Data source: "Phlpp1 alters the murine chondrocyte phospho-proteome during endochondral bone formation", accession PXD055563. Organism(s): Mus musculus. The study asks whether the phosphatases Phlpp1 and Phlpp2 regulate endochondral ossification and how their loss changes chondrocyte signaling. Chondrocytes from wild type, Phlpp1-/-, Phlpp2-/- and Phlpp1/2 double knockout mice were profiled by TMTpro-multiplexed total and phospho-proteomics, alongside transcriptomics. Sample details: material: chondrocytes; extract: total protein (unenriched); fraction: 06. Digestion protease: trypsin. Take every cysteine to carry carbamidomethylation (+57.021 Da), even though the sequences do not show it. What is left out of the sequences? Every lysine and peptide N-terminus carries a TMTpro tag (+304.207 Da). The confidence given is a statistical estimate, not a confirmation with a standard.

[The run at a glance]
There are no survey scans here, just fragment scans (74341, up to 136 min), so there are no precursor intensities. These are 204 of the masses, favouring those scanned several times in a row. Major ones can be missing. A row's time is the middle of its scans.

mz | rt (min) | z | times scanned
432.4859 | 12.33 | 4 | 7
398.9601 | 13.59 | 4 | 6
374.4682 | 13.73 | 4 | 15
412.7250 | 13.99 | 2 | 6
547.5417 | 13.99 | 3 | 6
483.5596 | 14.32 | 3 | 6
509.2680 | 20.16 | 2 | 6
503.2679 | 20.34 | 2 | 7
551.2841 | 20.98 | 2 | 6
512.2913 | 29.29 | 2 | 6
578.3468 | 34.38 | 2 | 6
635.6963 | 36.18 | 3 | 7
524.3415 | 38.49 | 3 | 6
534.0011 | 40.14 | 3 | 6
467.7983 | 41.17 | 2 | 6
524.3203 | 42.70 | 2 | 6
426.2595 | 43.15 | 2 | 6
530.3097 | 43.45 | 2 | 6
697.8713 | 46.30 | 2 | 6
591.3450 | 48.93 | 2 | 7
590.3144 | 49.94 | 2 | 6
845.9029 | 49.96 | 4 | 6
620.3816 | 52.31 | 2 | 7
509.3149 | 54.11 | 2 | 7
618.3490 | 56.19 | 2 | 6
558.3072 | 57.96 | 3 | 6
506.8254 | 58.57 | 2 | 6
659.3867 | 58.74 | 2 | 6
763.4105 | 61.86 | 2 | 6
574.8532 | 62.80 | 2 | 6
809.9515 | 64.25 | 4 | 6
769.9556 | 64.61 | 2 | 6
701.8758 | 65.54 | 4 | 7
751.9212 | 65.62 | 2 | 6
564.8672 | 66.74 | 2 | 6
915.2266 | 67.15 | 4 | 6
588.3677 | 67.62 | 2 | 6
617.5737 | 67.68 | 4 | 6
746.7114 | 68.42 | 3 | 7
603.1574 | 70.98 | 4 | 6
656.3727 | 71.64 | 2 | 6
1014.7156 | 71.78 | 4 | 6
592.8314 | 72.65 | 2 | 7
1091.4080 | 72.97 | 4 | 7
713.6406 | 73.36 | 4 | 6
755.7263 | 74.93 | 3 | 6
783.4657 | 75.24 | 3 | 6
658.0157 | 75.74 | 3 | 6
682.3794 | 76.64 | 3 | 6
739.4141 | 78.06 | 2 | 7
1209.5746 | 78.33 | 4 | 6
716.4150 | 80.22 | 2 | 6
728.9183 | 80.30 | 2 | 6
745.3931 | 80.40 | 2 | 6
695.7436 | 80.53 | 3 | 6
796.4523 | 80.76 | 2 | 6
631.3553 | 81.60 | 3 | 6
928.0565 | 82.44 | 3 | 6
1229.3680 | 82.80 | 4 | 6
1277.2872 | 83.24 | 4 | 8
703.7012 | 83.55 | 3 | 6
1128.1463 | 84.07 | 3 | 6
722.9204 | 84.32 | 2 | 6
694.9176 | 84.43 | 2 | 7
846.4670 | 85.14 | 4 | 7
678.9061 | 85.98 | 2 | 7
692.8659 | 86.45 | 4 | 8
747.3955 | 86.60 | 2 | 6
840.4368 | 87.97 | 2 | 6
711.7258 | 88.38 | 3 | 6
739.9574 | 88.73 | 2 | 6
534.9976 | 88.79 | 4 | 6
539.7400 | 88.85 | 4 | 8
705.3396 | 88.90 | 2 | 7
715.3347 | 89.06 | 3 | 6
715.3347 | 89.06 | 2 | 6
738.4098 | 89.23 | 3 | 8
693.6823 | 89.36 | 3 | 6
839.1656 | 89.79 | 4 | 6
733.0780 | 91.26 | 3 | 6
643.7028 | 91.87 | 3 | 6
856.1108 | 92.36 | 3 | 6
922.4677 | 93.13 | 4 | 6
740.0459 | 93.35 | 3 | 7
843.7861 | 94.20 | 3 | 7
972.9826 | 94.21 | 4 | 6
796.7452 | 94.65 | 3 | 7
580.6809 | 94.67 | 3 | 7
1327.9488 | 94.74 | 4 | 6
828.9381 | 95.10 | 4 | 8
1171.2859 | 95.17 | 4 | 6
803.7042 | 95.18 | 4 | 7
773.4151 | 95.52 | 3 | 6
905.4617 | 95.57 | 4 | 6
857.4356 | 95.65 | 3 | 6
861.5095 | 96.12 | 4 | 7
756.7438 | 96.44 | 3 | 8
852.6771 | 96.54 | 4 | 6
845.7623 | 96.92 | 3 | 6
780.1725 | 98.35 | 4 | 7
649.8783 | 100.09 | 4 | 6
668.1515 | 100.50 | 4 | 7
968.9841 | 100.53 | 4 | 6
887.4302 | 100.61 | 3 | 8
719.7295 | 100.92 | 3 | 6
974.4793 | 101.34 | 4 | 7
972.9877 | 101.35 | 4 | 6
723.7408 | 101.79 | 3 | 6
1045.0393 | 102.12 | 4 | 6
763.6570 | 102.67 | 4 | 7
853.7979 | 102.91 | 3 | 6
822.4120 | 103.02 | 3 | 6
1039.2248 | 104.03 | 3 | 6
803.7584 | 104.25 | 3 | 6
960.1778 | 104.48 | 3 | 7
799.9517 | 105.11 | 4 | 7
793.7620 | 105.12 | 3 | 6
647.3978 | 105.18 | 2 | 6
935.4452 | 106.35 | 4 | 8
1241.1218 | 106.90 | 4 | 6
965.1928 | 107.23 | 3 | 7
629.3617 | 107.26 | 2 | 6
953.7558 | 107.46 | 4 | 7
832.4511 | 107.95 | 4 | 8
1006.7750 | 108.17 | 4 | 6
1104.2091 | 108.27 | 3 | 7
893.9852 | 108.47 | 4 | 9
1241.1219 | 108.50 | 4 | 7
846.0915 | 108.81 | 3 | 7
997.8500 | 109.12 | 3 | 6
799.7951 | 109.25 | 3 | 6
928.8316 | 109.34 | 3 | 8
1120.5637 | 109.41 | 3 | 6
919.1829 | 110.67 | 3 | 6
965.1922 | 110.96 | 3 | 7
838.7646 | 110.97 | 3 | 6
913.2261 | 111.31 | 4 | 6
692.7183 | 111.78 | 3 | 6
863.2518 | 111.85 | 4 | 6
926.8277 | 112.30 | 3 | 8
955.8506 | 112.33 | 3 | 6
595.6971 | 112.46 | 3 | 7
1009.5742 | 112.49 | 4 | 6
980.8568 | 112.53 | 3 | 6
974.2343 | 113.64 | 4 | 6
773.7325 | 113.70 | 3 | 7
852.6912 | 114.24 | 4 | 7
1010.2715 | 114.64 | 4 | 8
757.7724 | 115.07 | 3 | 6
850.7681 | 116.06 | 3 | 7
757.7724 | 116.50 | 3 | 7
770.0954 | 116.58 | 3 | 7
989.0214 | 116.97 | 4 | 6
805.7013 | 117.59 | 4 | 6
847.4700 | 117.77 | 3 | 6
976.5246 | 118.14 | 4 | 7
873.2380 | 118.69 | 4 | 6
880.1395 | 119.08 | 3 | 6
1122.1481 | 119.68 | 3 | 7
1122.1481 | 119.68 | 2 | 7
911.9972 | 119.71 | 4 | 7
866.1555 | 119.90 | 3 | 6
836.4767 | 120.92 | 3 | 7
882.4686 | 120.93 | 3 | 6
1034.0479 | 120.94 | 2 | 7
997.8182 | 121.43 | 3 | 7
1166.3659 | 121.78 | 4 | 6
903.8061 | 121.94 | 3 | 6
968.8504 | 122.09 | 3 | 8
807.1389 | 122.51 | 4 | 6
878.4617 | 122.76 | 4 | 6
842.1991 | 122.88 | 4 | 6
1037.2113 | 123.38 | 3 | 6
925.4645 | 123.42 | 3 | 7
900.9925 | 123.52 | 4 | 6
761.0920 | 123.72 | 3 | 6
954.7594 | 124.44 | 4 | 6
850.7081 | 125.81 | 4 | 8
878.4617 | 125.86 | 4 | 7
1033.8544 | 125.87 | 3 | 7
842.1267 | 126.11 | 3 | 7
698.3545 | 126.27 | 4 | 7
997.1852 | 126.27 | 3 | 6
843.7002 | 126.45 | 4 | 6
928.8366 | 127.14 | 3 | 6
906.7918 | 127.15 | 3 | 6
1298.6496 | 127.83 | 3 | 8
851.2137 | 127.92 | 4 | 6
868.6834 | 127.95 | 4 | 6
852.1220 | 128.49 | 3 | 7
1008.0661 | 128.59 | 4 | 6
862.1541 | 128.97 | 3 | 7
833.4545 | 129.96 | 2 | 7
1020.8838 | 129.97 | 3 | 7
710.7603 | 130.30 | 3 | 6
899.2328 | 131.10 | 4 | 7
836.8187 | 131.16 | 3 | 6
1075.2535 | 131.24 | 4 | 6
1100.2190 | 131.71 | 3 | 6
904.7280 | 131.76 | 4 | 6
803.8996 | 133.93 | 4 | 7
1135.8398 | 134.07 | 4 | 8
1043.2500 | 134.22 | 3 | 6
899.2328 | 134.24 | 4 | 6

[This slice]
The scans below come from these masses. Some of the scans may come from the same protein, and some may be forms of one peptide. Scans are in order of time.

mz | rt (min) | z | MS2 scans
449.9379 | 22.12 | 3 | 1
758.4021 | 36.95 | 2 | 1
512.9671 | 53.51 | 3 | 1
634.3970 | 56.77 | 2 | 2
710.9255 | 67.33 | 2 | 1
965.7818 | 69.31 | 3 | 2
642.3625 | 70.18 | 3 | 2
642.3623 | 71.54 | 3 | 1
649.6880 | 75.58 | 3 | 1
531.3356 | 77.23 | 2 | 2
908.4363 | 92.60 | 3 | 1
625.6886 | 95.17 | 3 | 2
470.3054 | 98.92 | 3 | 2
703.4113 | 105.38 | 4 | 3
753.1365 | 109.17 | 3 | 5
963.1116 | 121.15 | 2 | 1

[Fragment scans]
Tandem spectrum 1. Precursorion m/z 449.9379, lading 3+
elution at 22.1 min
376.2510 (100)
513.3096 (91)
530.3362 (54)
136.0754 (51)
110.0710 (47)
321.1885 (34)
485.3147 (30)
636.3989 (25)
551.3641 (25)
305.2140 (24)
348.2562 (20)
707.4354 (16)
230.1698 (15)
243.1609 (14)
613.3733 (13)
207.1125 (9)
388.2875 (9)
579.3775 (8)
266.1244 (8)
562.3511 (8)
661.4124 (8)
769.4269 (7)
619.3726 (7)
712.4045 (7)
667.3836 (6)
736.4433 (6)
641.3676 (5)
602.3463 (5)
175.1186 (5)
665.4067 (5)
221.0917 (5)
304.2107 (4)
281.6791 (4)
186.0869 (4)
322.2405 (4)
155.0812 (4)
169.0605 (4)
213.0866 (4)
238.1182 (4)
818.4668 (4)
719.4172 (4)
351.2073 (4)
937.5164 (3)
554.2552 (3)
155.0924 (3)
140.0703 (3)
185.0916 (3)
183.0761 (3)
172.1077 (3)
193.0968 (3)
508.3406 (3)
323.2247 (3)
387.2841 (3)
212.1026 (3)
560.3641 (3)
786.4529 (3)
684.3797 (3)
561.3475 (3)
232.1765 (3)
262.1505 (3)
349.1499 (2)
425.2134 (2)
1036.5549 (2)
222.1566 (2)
Assignment: AHQAGQK
Est. probability: 99%
Also possible: n/a
Source protein: Coiled-coil and C2 domain-containing protein 1B (Cc2d1b, Q8BRN9)
Annotated peaks: 110.07 -> immonium H | 186.09 -> int GQ | 266.12 -> int HQ | 281.68 -> y2-NH3^2 | 305.21 -> whole tag | 321.19 -> b3^2 | 348.26 -> a1 | 376.25 -> b1 | 485.31 -> a2 | 513.31 -> b2 | 562.35 -> y2-NH3 | 579.38 -> y2 | 613.37 -> a3 | 619.37 -> y3-NH3 | 636.40 -> y3 | 641.37 -> b3 | 707.44 -> y4 | 712.40 -> b4 | 769.43 -> b5 | 818.47 -> y5-NH3

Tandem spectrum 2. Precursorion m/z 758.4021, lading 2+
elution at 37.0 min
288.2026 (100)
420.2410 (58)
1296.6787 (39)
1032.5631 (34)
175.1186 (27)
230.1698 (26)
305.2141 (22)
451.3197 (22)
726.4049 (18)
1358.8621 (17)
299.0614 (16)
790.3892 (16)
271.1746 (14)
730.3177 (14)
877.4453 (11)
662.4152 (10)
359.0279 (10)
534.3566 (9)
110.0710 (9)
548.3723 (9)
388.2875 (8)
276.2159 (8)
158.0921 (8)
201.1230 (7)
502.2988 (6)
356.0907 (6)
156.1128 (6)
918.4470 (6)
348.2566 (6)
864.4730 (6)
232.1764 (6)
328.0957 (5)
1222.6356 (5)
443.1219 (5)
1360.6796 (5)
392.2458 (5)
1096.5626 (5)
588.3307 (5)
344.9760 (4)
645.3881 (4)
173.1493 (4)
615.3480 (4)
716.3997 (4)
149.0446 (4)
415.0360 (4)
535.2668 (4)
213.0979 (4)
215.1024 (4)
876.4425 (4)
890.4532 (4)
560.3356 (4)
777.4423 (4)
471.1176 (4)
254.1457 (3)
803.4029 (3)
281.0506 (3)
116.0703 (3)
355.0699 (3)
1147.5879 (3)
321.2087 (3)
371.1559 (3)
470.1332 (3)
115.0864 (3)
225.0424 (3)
Assignment: DPASDQM(ox)K
Est. probability: 99%
Also possible: n/a
Source protein: Catalase (Cat, P24270)
Annotated peaks: 305.21 -> whole tag | 371.16 -> int PASD | 392.25 -> a1 | 420.24 -> b1 | 451.32 -> y1 | 534.36 -> y2-CH4SO | 560.34 -> a3 | 588.33 -> b3 | 662.42 -> y3-CH4SO | 726.40 -> parent-CH4SO^2 | 777.44 -> y4-CH4SO | 790.39 -> b5 | 864.47 -> y5-CH4SO | 890.45 -> a6 | 918.45 -> b6 | 1032.56 -> y7-CH4SO | 1096.56 -> y7

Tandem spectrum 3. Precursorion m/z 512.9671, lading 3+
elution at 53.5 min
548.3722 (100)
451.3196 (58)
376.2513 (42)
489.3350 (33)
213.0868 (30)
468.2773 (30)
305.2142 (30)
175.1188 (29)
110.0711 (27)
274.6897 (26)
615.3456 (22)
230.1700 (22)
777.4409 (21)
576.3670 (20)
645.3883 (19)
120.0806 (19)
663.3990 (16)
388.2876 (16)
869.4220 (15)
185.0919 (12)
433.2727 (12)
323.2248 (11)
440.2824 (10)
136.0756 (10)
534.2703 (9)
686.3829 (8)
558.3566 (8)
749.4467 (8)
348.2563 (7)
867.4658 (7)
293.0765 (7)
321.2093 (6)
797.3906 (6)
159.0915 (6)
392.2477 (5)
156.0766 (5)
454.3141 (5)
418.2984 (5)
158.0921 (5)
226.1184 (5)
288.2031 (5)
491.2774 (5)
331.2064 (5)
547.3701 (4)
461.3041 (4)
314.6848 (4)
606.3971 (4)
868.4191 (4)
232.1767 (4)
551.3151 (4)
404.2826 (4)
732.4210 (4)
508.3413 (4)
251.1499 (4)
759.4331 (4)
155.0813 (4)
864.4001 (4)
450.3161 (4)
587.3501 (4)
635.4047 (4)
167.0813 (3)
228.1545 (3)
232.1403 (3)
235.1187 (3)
Assignment: ALSSNPDPK
Est. probability: 99%
Also possible: n/a
Source protein: 3-oxoacyl-[acyl-carrier-protein] synthase, mitochondrial (Oxsm, Q9D404)
Annotated peaks: 185.09 -> int PD-CO | 213.09 -> int PD | 274.69 -> y2^2 | 305.21 -> whole tag | 348.26 -> a1 | 376.25 -> b1 | 451.32 -> y1 | 489.34 -> b2 | 548.37 -> y2 | 558.36 -> b3-H2O | 576.37 -> b3 | 635.40 -> a4 | 645.39 -> b4-H2O | 663.40 -> b4 | 749.45 -> a5 | 759.43 -> b5-H2O | 777.44 -> b5

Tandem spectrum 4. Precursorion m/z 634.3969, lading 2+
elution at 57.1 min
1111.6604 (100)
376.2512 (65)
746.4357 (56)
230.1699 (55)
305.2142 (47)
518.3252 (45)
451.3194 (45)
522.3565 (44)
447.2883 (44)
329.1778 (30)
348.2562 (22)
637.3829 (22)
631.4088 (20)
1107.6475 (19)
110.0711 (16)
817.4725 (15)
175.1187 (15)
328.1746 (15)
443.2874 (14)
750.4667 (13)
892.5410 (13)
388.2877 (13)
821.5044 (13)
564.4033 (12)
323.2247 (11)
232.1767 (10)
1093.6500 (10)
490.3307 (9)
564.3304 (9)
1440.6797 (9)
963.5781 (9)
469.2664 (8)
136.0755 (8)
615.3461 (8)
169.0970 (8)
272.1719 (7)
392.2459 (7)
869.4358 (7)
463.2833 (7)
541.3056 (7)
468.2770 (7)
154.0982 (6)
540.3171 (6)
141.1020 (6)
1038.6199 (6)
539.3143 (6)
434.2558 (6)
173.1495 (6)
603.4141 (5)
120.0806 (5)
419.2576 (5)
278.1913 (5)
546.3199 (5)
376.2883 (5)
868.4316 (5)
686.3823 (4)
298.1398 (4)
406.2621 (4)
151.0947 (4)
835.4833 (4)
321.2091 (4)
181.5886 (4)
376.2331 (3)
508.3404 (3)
Assignment: AAALDAK
Est. probability: 99%
Also possible: n/a
Source protein: Coiled-coil and C2 domain-containing protein 1B (Cc2d1b, Q8BRN9)
Annotated peaks: 305.21 -> whole tag | 348.26 -> a1 | 376.25 -> b1 | 447.29 -> b2 | 451.32 -> y1 | 490.33 -> a3 | 518.33 -> b3 | 522.36 -> y2 | 603.41 -> a4 | 631.41 -> b4 | 637.38 -> y3 | 746.44 -> b5 | 750.47 -> y4 | 817.47 -> b6 | 821.50 -> y5 | 892.54 -> y6

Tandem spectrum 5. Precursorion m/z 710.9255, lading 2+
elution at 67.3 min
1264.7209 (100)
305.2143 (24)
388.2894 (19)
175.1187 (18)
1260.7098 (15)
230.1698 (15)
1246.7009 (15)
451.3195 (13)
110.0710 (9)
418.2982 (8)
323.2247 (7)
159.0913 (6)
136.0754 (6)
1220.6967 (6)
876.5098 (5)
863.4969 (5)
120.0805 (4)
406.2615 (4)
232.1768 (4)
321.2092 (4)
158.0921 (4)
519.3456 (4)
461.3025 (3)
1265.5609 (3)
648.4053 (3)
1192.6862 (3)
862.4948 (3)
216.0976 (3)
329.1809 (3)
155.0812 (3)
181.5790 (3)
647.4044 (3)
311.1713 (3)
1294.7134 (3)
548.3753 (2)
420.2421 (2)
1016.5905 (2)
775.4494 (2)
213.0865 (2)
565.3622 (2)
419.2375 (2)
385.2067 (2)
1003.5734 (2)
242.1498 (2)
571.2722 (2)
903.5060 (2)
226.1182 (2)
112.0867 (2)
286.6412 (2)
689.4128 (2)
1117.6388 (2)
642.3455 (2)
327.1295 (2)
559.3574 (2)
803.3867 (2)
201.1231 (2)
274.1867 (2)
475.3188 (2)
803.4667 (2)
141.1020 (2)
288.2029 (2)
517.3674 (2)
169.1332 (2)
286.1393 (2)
Assignment: TLQSQLATVR
Est. probability: 90%
Also possible: n/a
Source protein: Coiled-coil and C2 domain-containing protein 1B (Cc2d1b, Q8BRN9)
Annotated peaks: 112.09 -> immonium R-NH3 | 158.09 -> y1-NH3 | 175.12 -> y1 | 274.19 -> y2 | 305.21 -> whole tag | 406.26 -> b1 | 519.35 -> b2 | 559.36 -> y5 | 647.40 -> b3 | 862.49 -> b5

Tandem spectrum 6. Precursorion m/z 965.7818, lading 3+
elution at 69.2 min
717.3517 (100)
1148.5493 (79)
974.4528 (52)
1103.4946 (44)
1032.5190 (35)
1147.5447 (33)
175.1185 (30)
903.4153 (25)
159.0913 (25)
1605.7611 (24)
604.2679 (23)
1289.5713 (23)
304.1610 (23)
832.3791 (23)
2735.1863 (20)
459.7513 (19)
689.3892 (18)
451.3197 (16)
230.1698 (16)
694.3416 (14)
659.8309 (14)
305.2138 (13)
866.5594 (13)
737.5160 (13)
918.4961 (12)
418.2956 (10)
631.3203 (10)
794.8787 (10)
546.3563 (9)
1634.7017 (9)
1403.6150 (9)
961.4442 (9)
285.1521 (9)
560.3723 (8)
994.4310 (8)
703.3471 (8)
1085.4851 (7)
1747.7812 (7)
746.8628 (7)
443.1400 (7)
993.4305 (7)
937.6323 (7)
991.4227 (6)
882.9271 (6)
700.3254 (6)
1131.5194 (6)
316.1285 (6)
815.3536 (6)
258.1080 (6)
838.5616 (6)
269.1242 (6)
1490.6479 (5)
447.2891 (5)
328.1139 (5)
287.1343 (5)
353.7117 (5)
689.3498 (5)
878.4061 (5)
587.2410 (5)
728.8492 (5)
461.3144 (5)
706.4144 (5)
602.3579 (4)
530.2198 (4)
Assignment: RSASPDDDLGSSNWEAADLGNEER
Est. probability: 99%
Also possible: n/a
Source protein: Small acidic protein (Smap, Q9R0P4)
Annotated peaks: 159.09 -> immonium W | 175.12 -> y1 | 258.11 -> int AAD | 287.13 -> y2-NH3 | 304.16 -> y2 | 305.21 -> whole tag | 316.13 -> int WE | 328.11 -> int PDD | 353.71 -> b4^2 | 443.14 -> int PDDD | 459.75 -> b6^2 | 461.31 -> b1 | 530.22 -> y4-NH3 | 587.24 -> y5-NH3 | 602.36 -> b3-NH3 | 604.27 -> y5 | 631.32 -> b9^2 | 659.83 -> b10^2 | 689.39 -> b4-NH3 | 694.34 -> b11-H2O^2 | 700.33 -> y6-NH3 | 703.35 -> b11^2 | 706.41 -> b4 | 717.35 -> y6 | 746.86 -> b12^2 | 794.88 -> b13-H2O^2 | 815.35 -> y7-NH3 | 832.38 -> y7 | 903.42 -> y8 | 918.50 -> b6 | 961.44 -> b15^2 | 974.45 -> y9 | 1085.49 -> y10-H2O | 1103.49 -> y10 | 1131.52 -> b8-NH3 | 1148.55 -> b8 | 1289.57 -> y11 | 1403.62 -> y12 | 1490.65 -> y13 | 1634.70 -> y15 | 1747.78 -> y16

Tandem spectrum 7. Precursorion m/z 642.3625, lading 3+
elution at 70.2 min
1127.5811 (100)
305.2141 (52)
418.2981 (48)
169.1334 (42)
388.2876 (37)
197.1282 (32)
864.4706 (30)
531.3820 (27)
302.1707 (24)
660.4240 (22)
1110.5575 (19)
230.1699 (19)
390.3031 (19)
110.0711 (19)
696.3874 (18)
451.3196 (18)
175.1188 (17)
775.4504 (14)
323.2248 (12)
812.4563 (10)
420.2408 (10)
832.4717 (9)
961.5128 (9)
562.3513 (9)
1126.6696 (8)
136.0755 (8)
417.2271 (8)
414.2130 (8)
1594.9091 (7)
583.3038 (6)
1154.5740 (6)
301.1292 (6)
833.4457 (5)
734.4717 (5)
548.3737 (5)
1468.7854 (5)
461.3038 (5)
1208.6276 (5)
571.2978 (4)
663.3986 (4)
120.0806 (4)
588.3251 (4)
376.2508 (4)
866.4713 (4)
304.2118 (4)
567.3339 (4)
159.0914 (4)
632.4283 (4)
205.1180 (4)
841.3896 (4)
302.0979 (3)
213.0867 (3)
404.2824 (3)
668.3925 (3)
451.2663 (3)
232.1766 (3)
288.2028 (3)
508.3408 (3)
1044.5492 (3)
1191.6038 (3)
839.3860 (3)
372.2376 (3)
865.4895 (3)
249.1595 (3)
Assignment: IIEN(deam)GETEKPVS
Est. probability: 99%
Also possible: n/a
Source protein: Oligoribonuclease, mitochondrial (Rexo2, Q9D8S4)
Annotated peaks: 205.12 -> y2 | 302.10 -> int EN(deam)G | 302.17 -> y3 | 305.21 -> whole tag | 390.30 -> a1 | 418.30 -> b1 | 531.38 -> b2 | 632.43 -> a3 | 660.42 -> b3 | 663.40 -> int TEK | 734.47 -> y4 | 775.45 -> b4 | 812.46 -> b9^2 | 832.47 -> b5 | 961.51 -> b6 | 1044.55 -> b7-H2O | 1191.60 -> b8

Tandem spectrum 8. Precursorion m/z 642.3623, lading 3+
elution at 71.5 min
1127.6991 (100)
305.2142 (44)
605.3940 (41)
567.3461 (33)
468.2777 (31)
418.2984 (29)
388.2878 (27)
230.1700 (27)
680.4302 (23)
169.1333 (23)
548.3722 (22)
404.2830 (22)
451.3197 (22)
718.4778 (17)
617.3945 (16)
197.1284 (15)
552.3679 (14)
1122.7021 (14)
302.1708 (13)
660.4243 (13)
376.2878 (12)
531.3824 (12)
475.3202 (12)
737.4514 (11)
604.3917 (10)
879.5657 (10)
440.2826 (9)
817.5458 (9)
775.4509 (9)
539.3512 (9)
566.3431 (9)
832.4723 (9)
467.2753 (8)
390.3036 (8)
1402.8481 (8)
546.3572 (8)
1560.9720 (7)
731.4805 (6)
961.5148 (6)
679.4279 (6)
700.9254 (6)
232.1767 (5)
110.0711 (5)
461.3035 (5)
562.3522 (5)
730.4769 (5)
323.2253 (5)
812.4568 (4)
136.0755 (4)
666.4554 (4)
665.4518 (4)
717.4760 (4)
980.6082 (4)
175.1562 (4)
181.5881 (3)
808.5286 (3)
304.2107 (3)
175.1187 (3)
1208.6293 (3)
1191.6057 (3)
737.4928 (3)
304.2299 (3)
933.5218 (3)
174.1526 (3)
The same precursor as scan 7. Recurring here: that scan's b2, b3, b4, b5, b6, b8, b9^2 and y3.
Assignment: IIEN(deam)GETEKPVS
Est. probability: 90%
Also possible: n/a
Source protein: Oligoribonuclease, mitochondrial (Rexo2, Q9D8S4)
Annotated peaks: 302.17 -> y3 | 305.21 -> whole tag | 390.30 -> a1 | 418.30 -> b1 | 531.38 -> b2 | 660.42 -> b3 | 775.45 -> b4 | 812.46 -> b9^2 | 832.47 -> b5 | 933.52 -> a6 | 961.51 -> b6 | 1191.61 -> b8

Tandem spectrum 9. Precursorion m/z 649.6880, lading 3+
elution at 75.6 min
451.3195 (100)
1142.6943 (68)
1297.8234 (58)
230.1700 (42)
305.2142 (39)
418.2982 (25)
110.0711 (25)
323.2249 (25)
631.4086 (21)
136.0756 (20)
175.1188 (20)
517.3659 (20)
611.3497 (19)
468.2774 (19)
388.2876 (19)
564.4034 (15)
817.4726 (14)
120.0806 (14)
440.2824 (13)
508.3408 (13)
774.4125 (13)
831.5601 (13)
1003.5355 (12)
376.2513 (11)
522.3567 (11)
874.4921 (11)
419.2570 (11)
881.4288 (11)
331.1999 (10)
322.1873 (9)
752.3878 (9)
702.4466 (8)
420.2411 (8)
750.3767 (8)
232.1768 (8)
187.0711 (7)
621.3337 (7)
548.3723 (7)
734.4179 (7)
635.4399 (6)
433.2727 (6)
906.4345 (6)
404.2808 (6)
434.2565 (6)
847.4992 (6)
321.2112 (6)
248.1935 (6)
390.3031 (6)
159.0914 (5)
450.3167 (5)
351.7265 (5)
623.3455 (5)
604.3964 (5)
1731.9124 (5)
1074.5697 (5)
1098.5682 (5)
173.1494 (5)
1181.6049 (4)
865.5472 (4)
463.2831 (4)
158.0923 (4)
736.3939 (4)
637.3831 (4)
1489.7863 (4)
Assignment: LVNADGEAVYCK
Est. probability: 99%
Also possible: n/a
Source protein: Catalase (Cat, P24270)
Annotated peaks: 136.08 -> immonium Y | 305.21 -> whole tag | 390.30 -> a1 | 418.30 -> b1 | 451.32 -> y1 | 517.37 -> b2 | 611.35 -> y2 | 631.41 -> b3 | 702.45 -> b4 | 774.41 -> y3 | 817.47 -> b5 | 874.49 -> b6 | 1003.54 -> b7 | 1074.57 -> b8

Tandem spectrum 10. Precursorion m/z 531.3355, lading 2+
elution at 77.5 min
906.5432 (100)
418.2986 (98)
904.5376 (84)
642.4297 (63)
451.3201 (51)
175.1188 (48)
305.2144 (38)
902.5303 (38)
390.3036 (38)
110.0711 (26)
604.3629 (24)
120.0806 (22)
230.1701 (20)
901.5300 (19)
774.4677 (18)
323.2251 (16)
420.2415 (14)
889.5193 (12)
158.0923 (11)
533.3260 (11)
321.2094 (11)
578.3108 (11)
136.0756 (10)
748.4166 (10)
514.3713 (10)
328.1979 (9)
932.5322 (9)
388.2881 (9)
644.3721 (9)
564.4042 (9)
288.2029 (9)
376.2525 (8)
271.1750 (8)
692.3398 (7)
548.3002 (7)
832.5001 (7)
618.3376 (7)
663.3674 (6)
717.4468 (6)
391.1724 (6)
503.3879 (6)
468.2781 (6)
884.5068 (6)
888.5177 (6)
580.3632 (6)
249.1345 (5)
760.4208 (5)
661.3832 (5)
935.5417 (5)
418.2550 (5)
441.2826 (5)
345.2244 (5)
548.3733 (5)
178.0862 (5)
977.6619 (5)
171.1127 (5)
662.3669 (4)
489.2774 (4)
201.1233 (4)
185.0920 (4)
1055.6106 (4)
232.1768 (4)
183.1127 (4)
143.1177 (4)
Assignment: DLAIGLR
Est. probability: 80%
Also possible: other, 20%
Source protein: WD repeat-containing protein 35 (Wdr35, Q8BND3), if the peptide is right
Annotated peaks: 158.09 -> y1-NH3 | 175.12 -> y1 | 271.18 -> y2-NH3 | 288.20 -> y2 | 305.21 -> whole tag | 328.20 -> y3-NH3 | 345.22 -> y3 | 420.24 -> b1 | 441.28 -> y4-NH3 | 533.33 -> b2 | 604.36 -> b3 | 642.43 -> y6 | 717.45 -> b4 | 774.47 -> b5

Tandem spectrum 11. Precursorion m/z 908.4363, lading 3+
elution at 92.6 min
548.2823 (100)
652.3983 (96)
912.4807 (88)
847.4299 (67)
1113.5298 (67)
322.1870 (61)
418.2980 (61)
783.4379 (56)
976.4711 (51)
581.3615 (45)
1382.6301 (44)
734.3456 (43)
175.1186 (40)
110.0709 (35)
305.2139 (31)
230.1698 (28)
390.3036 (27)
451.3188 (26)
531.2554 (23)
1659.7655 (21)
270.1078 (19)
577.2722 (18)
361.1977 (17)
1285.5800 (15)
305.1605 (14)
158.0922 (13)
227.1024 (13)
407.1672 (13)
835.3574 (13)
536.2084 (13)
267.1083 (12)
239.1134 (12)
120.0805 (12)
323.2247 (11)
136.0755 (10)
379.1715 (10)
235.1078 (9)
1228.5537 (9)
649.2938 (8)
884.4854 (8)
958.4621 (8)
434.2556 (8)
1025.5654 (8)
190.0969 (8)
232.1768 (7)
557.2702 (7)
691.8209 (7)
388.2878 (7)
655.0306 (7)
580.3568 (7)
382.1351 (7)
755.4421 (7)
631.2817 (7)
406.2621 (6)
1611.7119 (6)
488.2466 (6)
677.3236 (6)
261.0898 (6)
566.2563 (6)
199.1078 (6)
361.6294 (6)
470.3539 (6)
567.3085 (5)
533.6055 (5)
Assignment: IYAMEISDNPGDHELGEPEFR
Est. probability: 99%
Also possible: n/a
Source protein: Adipocyte enhancer-binding protein 1 (Aebp1, Q640N1)
Annotated peaks: 110.07 -> immonium H | 120.08 -> immonium F | 136.08 -> immonium Y | 158.09 -> y1-NH3 | 175.12 -> y1 | 199.11 -> int EP-CO | 227.10 -> int EP | 235.11 -> int YA | 239.11 -> int HE-CO | 261.09 -> int ME | 267.11 -> int HE | 270.11 -> int PGD | 305.16 -> y2-NH3 | 305.21 -> whole tag | 322.19 -> y2 | 382.14 -> int DHE | 390.30 -> a1 | 407.17 -> int PGDH | 418.30 -> b1 | 531.26 -> y4-NH3 | 536.21 -> int PGDHE | 548.28 -> y4 | 557.27 -> y9^2 | 581.36 -> b2 | 649.29 -> int PGDHEL | 652.40 -> b3 | 677.32 -> y5 | 691.82 -> y12^2 | 734.35 -> y6 | 755.44 -> a4 | 783.44 -> b4 | 847.43 -> y7 | 884.49 -> a5 | 912.48 -> b5 | 958.46 -> y8-H2O | 976.47 -> y8 | 1025.57 -> b6 | 1113.53 -> y9 | 1228.55 -> y10 | 1285.58 -> y11 | 1382.63 -> y12 | 1611.71 -> y14

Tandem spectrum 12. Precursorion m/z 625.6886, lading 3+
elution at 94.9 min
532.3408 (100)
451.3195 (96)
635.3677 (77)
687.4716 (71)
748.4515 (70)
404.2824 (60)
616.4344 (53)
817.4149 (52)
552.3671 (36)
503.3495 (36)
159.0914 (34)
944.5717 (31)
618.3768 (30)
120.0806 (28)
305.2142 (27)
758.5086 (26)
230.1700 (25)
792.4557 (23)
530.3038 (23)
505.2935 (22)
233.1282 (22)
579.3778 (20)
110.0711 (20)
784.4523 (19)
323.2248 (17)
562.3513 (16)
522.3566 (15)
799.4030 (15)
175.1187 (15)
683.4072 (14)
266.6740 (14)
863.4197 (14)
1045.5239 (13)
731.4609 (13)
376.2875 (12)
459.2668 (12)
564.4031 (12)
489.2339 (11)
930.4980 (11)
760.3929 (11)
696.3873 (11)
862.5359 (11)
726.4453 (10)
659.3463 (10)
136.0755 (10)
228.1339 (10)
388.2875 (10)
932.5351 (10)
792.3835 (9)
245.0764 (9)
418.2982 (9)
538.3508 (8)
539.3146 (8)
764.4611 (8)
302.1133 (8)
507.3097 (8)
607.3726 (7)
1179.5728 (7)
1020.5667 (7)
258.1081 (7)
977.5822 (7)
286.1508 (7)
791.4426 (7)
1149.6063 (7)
Assignment: VQPYLDEFQK
Est. probability: 98%
Also possible: n/a
Source protein: Apolipoprotein A-I (APOA1, P15497, Bos taurus), a common contaminant
Annotated peaks: 120.08 -> immonium F | 136.08 -> immonium Y | 305.21 -> whole tag | 376.29 -> a1 | 404.28 -> b1 | 451.32 -> y1 | 489.23 -> int PYLD | 532.34 -> b2 | 562.35 -> y2-NH3 | 579.38 -> y2 | 726.45 -> y3 | 764.46 -> a4 | 792.46 -> b4 | 1020.57 -> b6 | 1149.61 -> b7
Probable second peptide in the scan: VVLAAADLGTEAGVQR, charge 3, m/z 625.36; its peaks: 175.12 -> y1 | 459.27 -> y4 | 503.35 -> b2 | 530.30 -> y5 | 616.43 -> b3 | 659.35 -> y6 | 687.47 -> b4 | 758.51 -> b5 | 760.39 -> y7 | 817.41 -> y8 | 930.50 -> y9 | 944.57 -> b7 | 1045.52 -> y10

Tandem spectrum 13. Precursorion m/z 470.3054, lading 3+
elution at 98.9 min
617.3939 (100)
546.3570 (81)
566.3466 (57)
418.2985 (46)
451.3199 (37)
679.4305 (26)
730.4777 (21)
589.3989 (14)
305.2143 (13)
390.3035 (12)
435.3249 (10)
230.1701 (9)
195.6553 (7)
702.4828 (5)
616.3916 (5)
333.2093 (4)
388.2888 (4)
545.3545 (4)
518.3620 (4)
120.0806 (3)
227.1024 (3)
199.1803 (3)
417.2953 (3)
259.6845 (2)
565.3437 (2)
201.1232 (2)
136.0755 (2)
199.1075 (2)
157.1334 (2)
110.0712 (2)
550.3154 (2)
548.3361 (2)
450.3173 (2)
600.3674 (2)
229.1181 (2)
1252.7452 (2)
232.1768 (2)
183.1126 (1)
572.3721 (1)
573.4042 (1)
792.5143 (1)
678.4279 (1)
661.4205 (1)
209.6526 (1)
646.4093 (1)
Assignment: IQALLDK
Est. probability: 99%
Also possible: n/a
Source protein: Catalase (Cat, P24270)
Annotated peaks: 201.12 -> int LD-CO | 229.12 -> int LD | 305.21 -> whole tag | 390.30 -> a1 | 418.30 -> b1 | 451.32 -> y1 | 518.36 -> a2 | 546.36 -> b2 | 548.34 -> y2-H2O | 566.35 -> y2 | 589.40 -> a3 | 600.37 -> b3-NH3 | 617.39 -> b3 | 661.42 -> y3-H2O | 679.43 -> y3 | 702.48 -> a4 | 730.48 -> b4 | 792.51 -> y4

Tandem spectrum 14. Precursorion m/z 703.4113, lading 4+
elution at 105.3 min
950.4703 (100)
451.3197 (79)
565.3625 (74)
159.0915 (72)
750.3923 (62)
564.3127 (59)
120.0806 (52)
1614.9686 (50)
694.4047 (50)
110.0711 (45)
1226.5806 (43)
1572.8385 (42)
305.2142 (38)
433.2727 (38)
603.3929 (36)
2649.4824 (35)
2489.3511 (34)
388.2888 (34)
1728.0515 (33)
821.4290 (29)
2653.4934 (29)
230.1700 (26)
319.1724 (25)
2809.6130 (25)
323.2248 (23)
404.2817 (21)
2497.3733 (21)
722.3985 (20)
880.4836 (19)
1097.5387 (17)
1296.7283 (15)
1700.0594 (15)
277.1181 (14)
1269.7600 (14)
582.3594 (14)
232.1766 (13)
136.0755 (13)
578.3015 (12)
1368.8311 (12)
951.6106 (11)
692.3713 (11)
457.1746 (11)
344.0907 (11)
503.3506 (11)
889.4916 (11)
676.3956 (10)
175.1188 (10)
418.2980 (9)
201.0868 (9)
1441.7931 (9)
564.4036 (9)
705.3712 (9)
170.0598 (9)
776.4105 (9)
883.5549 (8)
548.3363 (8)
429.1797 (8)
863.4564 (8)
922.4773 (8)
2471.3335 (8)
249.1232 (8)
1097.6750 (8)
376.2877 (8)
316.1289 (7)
Assignment: VKDFATVYVEAIKDSGR
Est. probability: 90%
Also possible: n/a
Source protein: Apolipoprotein A-I (APOA1, P15497, Bos taurus), a common contaminant
Annotated peaks: 120.08 -> immonium F | 136.08 -> immonium Y | 175.12 -> y1 | 305.21 -> whole tag | 319.17 -> y3 | 376.29 -> a1 | 404.28 -> b1 | 951.61 -> b3 | 1441.79 -> y10

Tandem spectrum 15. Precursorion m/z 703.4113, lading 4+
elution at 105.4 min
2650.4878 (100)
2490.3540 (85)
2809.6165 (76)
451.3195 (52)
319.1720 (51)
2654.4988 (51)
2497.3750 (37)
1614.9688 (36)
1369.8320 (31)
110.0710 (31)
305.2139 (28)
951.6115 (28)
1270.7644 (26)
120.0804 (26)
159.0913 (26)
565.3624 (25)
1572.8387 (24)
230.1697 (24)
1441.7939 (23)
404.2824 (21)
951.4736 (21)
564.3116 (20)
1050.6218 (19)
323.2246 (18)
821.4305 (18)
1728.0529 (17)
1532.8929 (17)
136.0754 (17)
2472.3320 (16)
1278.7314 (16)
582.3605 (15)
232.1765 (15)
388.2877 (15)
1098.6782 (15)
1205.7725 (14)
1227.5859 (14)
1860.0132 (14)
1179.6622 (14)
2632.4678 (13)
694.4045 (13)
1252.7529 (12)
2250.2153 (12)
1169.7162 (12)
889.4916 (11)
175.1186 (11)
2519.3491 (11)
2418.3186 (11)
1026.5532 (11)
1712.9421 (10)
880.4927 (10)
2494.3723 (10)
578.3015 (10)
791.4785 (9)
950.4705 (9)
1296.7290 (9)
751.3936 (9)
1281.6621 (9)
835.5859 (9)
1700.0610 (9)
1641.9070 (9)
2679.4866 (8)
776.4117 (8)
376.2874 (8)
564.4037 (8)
Same precursor as scan 14 and at about the same time. Recurring here: that scan's b1, b3, y1, y3 and y10.
Assignment: VKDFATVYVEAIKDSGR
Est. probability: 99%
Also possible: n/a
Source protein: Apolipoprotein A-I (APOA1, P15497, Bos taurus), a common contaminant
Annotated peaks: 120.08 -> immonium F | 136.08 -> immonium Y | 175.12 -> y1 | 305.21 -> whole tag | 319.17 -> y3 | 376.29 -> a1 | 404.28 -> b1 | 951.61 -> b3 | 1050.62 -> y7 | 1098.68 -> b4 | 1169.72 -> b5 | 1179.66 -> y8 | 1252.75 -> b6-H2O | 1270.76 -> b6 | 1278.73 -> y9 | 1369.83 -> b7 | 1441.79 -> y10 | 1532.89 -> b8 | 1641.91 -> y12 | 1712.94 -> y13 | 1860.01 -> y14

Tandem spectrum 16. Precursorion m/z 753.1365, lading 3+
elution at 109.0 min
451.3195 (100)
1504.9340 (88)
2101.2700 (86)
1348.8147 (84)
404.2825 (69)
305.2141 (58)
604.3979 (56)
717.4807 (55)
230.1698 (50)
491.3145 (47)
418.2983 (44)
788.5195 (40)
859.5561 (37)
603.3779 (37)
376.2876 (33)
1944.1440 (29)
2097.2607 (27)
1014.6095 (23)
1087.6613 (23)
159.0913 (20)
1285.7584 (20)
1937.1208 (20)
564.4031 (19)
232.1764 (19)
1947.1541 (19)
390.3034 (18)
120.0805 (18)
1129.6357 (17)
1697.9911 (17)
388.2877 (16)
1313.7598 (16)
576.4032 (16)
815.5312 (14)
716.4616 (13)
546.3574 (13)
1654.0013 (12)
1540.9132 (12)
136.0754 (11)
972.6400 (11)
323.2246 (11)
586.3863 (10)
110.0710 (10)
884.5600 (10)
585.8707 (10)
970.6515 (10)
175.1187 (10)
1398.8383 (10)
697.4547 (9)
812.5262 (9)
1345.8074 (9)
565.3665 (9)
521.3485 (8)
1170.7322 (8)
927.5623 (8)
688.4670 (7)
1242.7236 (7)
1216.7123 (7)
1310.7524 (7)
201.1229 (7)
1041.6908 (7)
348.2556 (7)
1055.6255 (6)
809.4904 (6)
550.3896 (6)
Assignment: VSILAAIDEASKK
Est. probability: 99%
Also possible: n/a
Source protein: Apolipoprotein A-I (APOA1, P15497, Bos taurus), a common contaminant
Annotated peaks: 201.12 -> int SI | 305.21 -> whole tag | 376.29 -> a1 | 404.28 -> b1 | 451.32 -> y1 | 491.31 -> b2 | 521.35 -> y4^2 | 576.40 -> a3 | 585.87 -> y5^2 | 586.39 -> b3-H2O | 604.40 -> b3 | 717.48 -> b4 | 788.52 -> b5 | 859.56 -> b6 | 927.56 -> y12^2 | 970.65 -> y3 | 972.64 -> b7 | 1041.69 -> y4 | 1087.66 -> b8 | 1170.73 -> y5 | 1216.71 -> b9 | 1285.76 -> y6 | 1398.84 -> y7 | 1540.91 -> y9 | 1654.00 -> y10

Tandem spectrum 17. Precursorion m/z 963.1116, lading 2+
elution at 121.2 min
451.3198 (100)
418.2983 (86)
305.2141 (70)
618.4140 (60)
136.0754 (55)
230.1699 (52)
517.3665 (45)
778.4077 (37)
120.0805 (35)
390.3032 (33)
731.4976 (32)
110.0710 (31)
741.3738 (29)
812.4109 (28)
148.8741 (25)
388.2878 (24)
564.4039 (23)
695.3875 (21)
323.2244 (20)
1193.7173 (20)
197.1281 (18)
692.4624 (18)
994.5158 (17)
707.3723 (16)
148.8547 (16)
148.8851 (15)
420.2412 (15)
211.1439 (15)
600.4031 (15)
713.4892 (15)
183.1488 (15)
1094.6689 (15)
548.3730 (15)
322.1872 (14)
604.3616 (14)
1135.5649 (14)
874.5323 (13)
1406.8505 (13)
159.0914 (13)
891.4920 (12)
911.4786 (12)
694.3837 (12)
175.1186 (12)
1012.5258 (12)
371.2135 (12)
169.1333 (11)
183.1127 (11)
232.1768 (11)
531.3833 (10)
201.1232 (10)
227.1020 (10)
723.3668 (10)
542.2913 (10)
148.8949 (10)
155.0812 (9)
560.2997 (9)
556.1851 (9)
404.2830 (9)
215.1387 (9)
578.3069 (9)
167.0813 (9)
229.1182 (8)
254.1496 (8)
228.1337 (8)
Assignment: no peptide assigned

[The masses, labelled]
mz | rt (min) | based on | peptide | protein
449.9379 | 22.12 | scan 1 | AHQAGQK | Cc2d1b
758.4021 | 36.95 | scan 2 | DPASDQM(ox)K | Cat
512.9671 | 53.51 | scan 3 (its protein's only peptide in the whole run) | ALSSNPDPK | Oxsm (rests on one peptide)
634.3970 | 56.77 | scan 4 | AAALDAK | Cc2d1b
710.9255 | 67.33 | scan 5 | TLQSQLATVR | Cc2d1b
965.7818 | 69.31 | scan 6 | RSASPDDDLGSSNWEAADLGNEER | Smap
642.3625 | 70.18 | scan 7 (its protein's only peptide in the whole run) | IIEN(deam)GETEKPVS | Rexo2 (rests on one peptide)
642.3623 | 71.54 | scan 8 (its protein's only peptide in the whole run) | IIEN(deam)GETEKPVS | Rexo2 (rests on one peptide)
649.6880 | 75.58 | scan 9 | LVNADGEAVYCK | Cat
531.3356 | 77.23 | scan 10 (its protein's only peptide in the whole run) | DLAIGLR (uncertain) | Wdr35, if the peptide is right (rests on one peptide)
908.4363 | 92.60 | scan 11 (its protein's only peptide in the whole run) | IYAMEISDNPGDHELGEPEFR | Aebp1 (rests on one peptide)
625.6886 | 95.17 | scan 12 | VQPYLDEFQK | APOA1 of Bos taurus, a contaminant
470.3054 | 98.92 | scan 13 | IQALLDK | Cat
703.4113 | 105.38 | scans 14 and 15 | VKDFATVYVEAIKDSGR | APOA1 of Bos taurus, a contaminant
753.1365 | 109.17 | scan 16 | VSILAAIDEASKK | APOA1 of Bos taurus, a contaminant
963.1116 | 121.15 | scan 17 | unlabelled | -

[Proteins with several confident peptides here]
- Scans 1, 4 and 5: 3 peptides of Coiled-coil and C2 domain-containing protein 1B (Cc2d1b, Q8BRN9). These scans cover residues 201-210, 289-295 and 425-431 of its 848 residues.
- Scans 2, 9 and 13: 3 peptides of Catalase (Cat, P24270). These scans cover residues 6-13, 222-233 and 493-499 of its 527 residues.
- Scans 12, 14, 15 and 16: 3 peptides of Apolipoprotein A-I (APOA1, P15497, Bos taurus), a common contaminant. These scans cover residues 34-50, 120-129 and 249-261 of its 265 residues.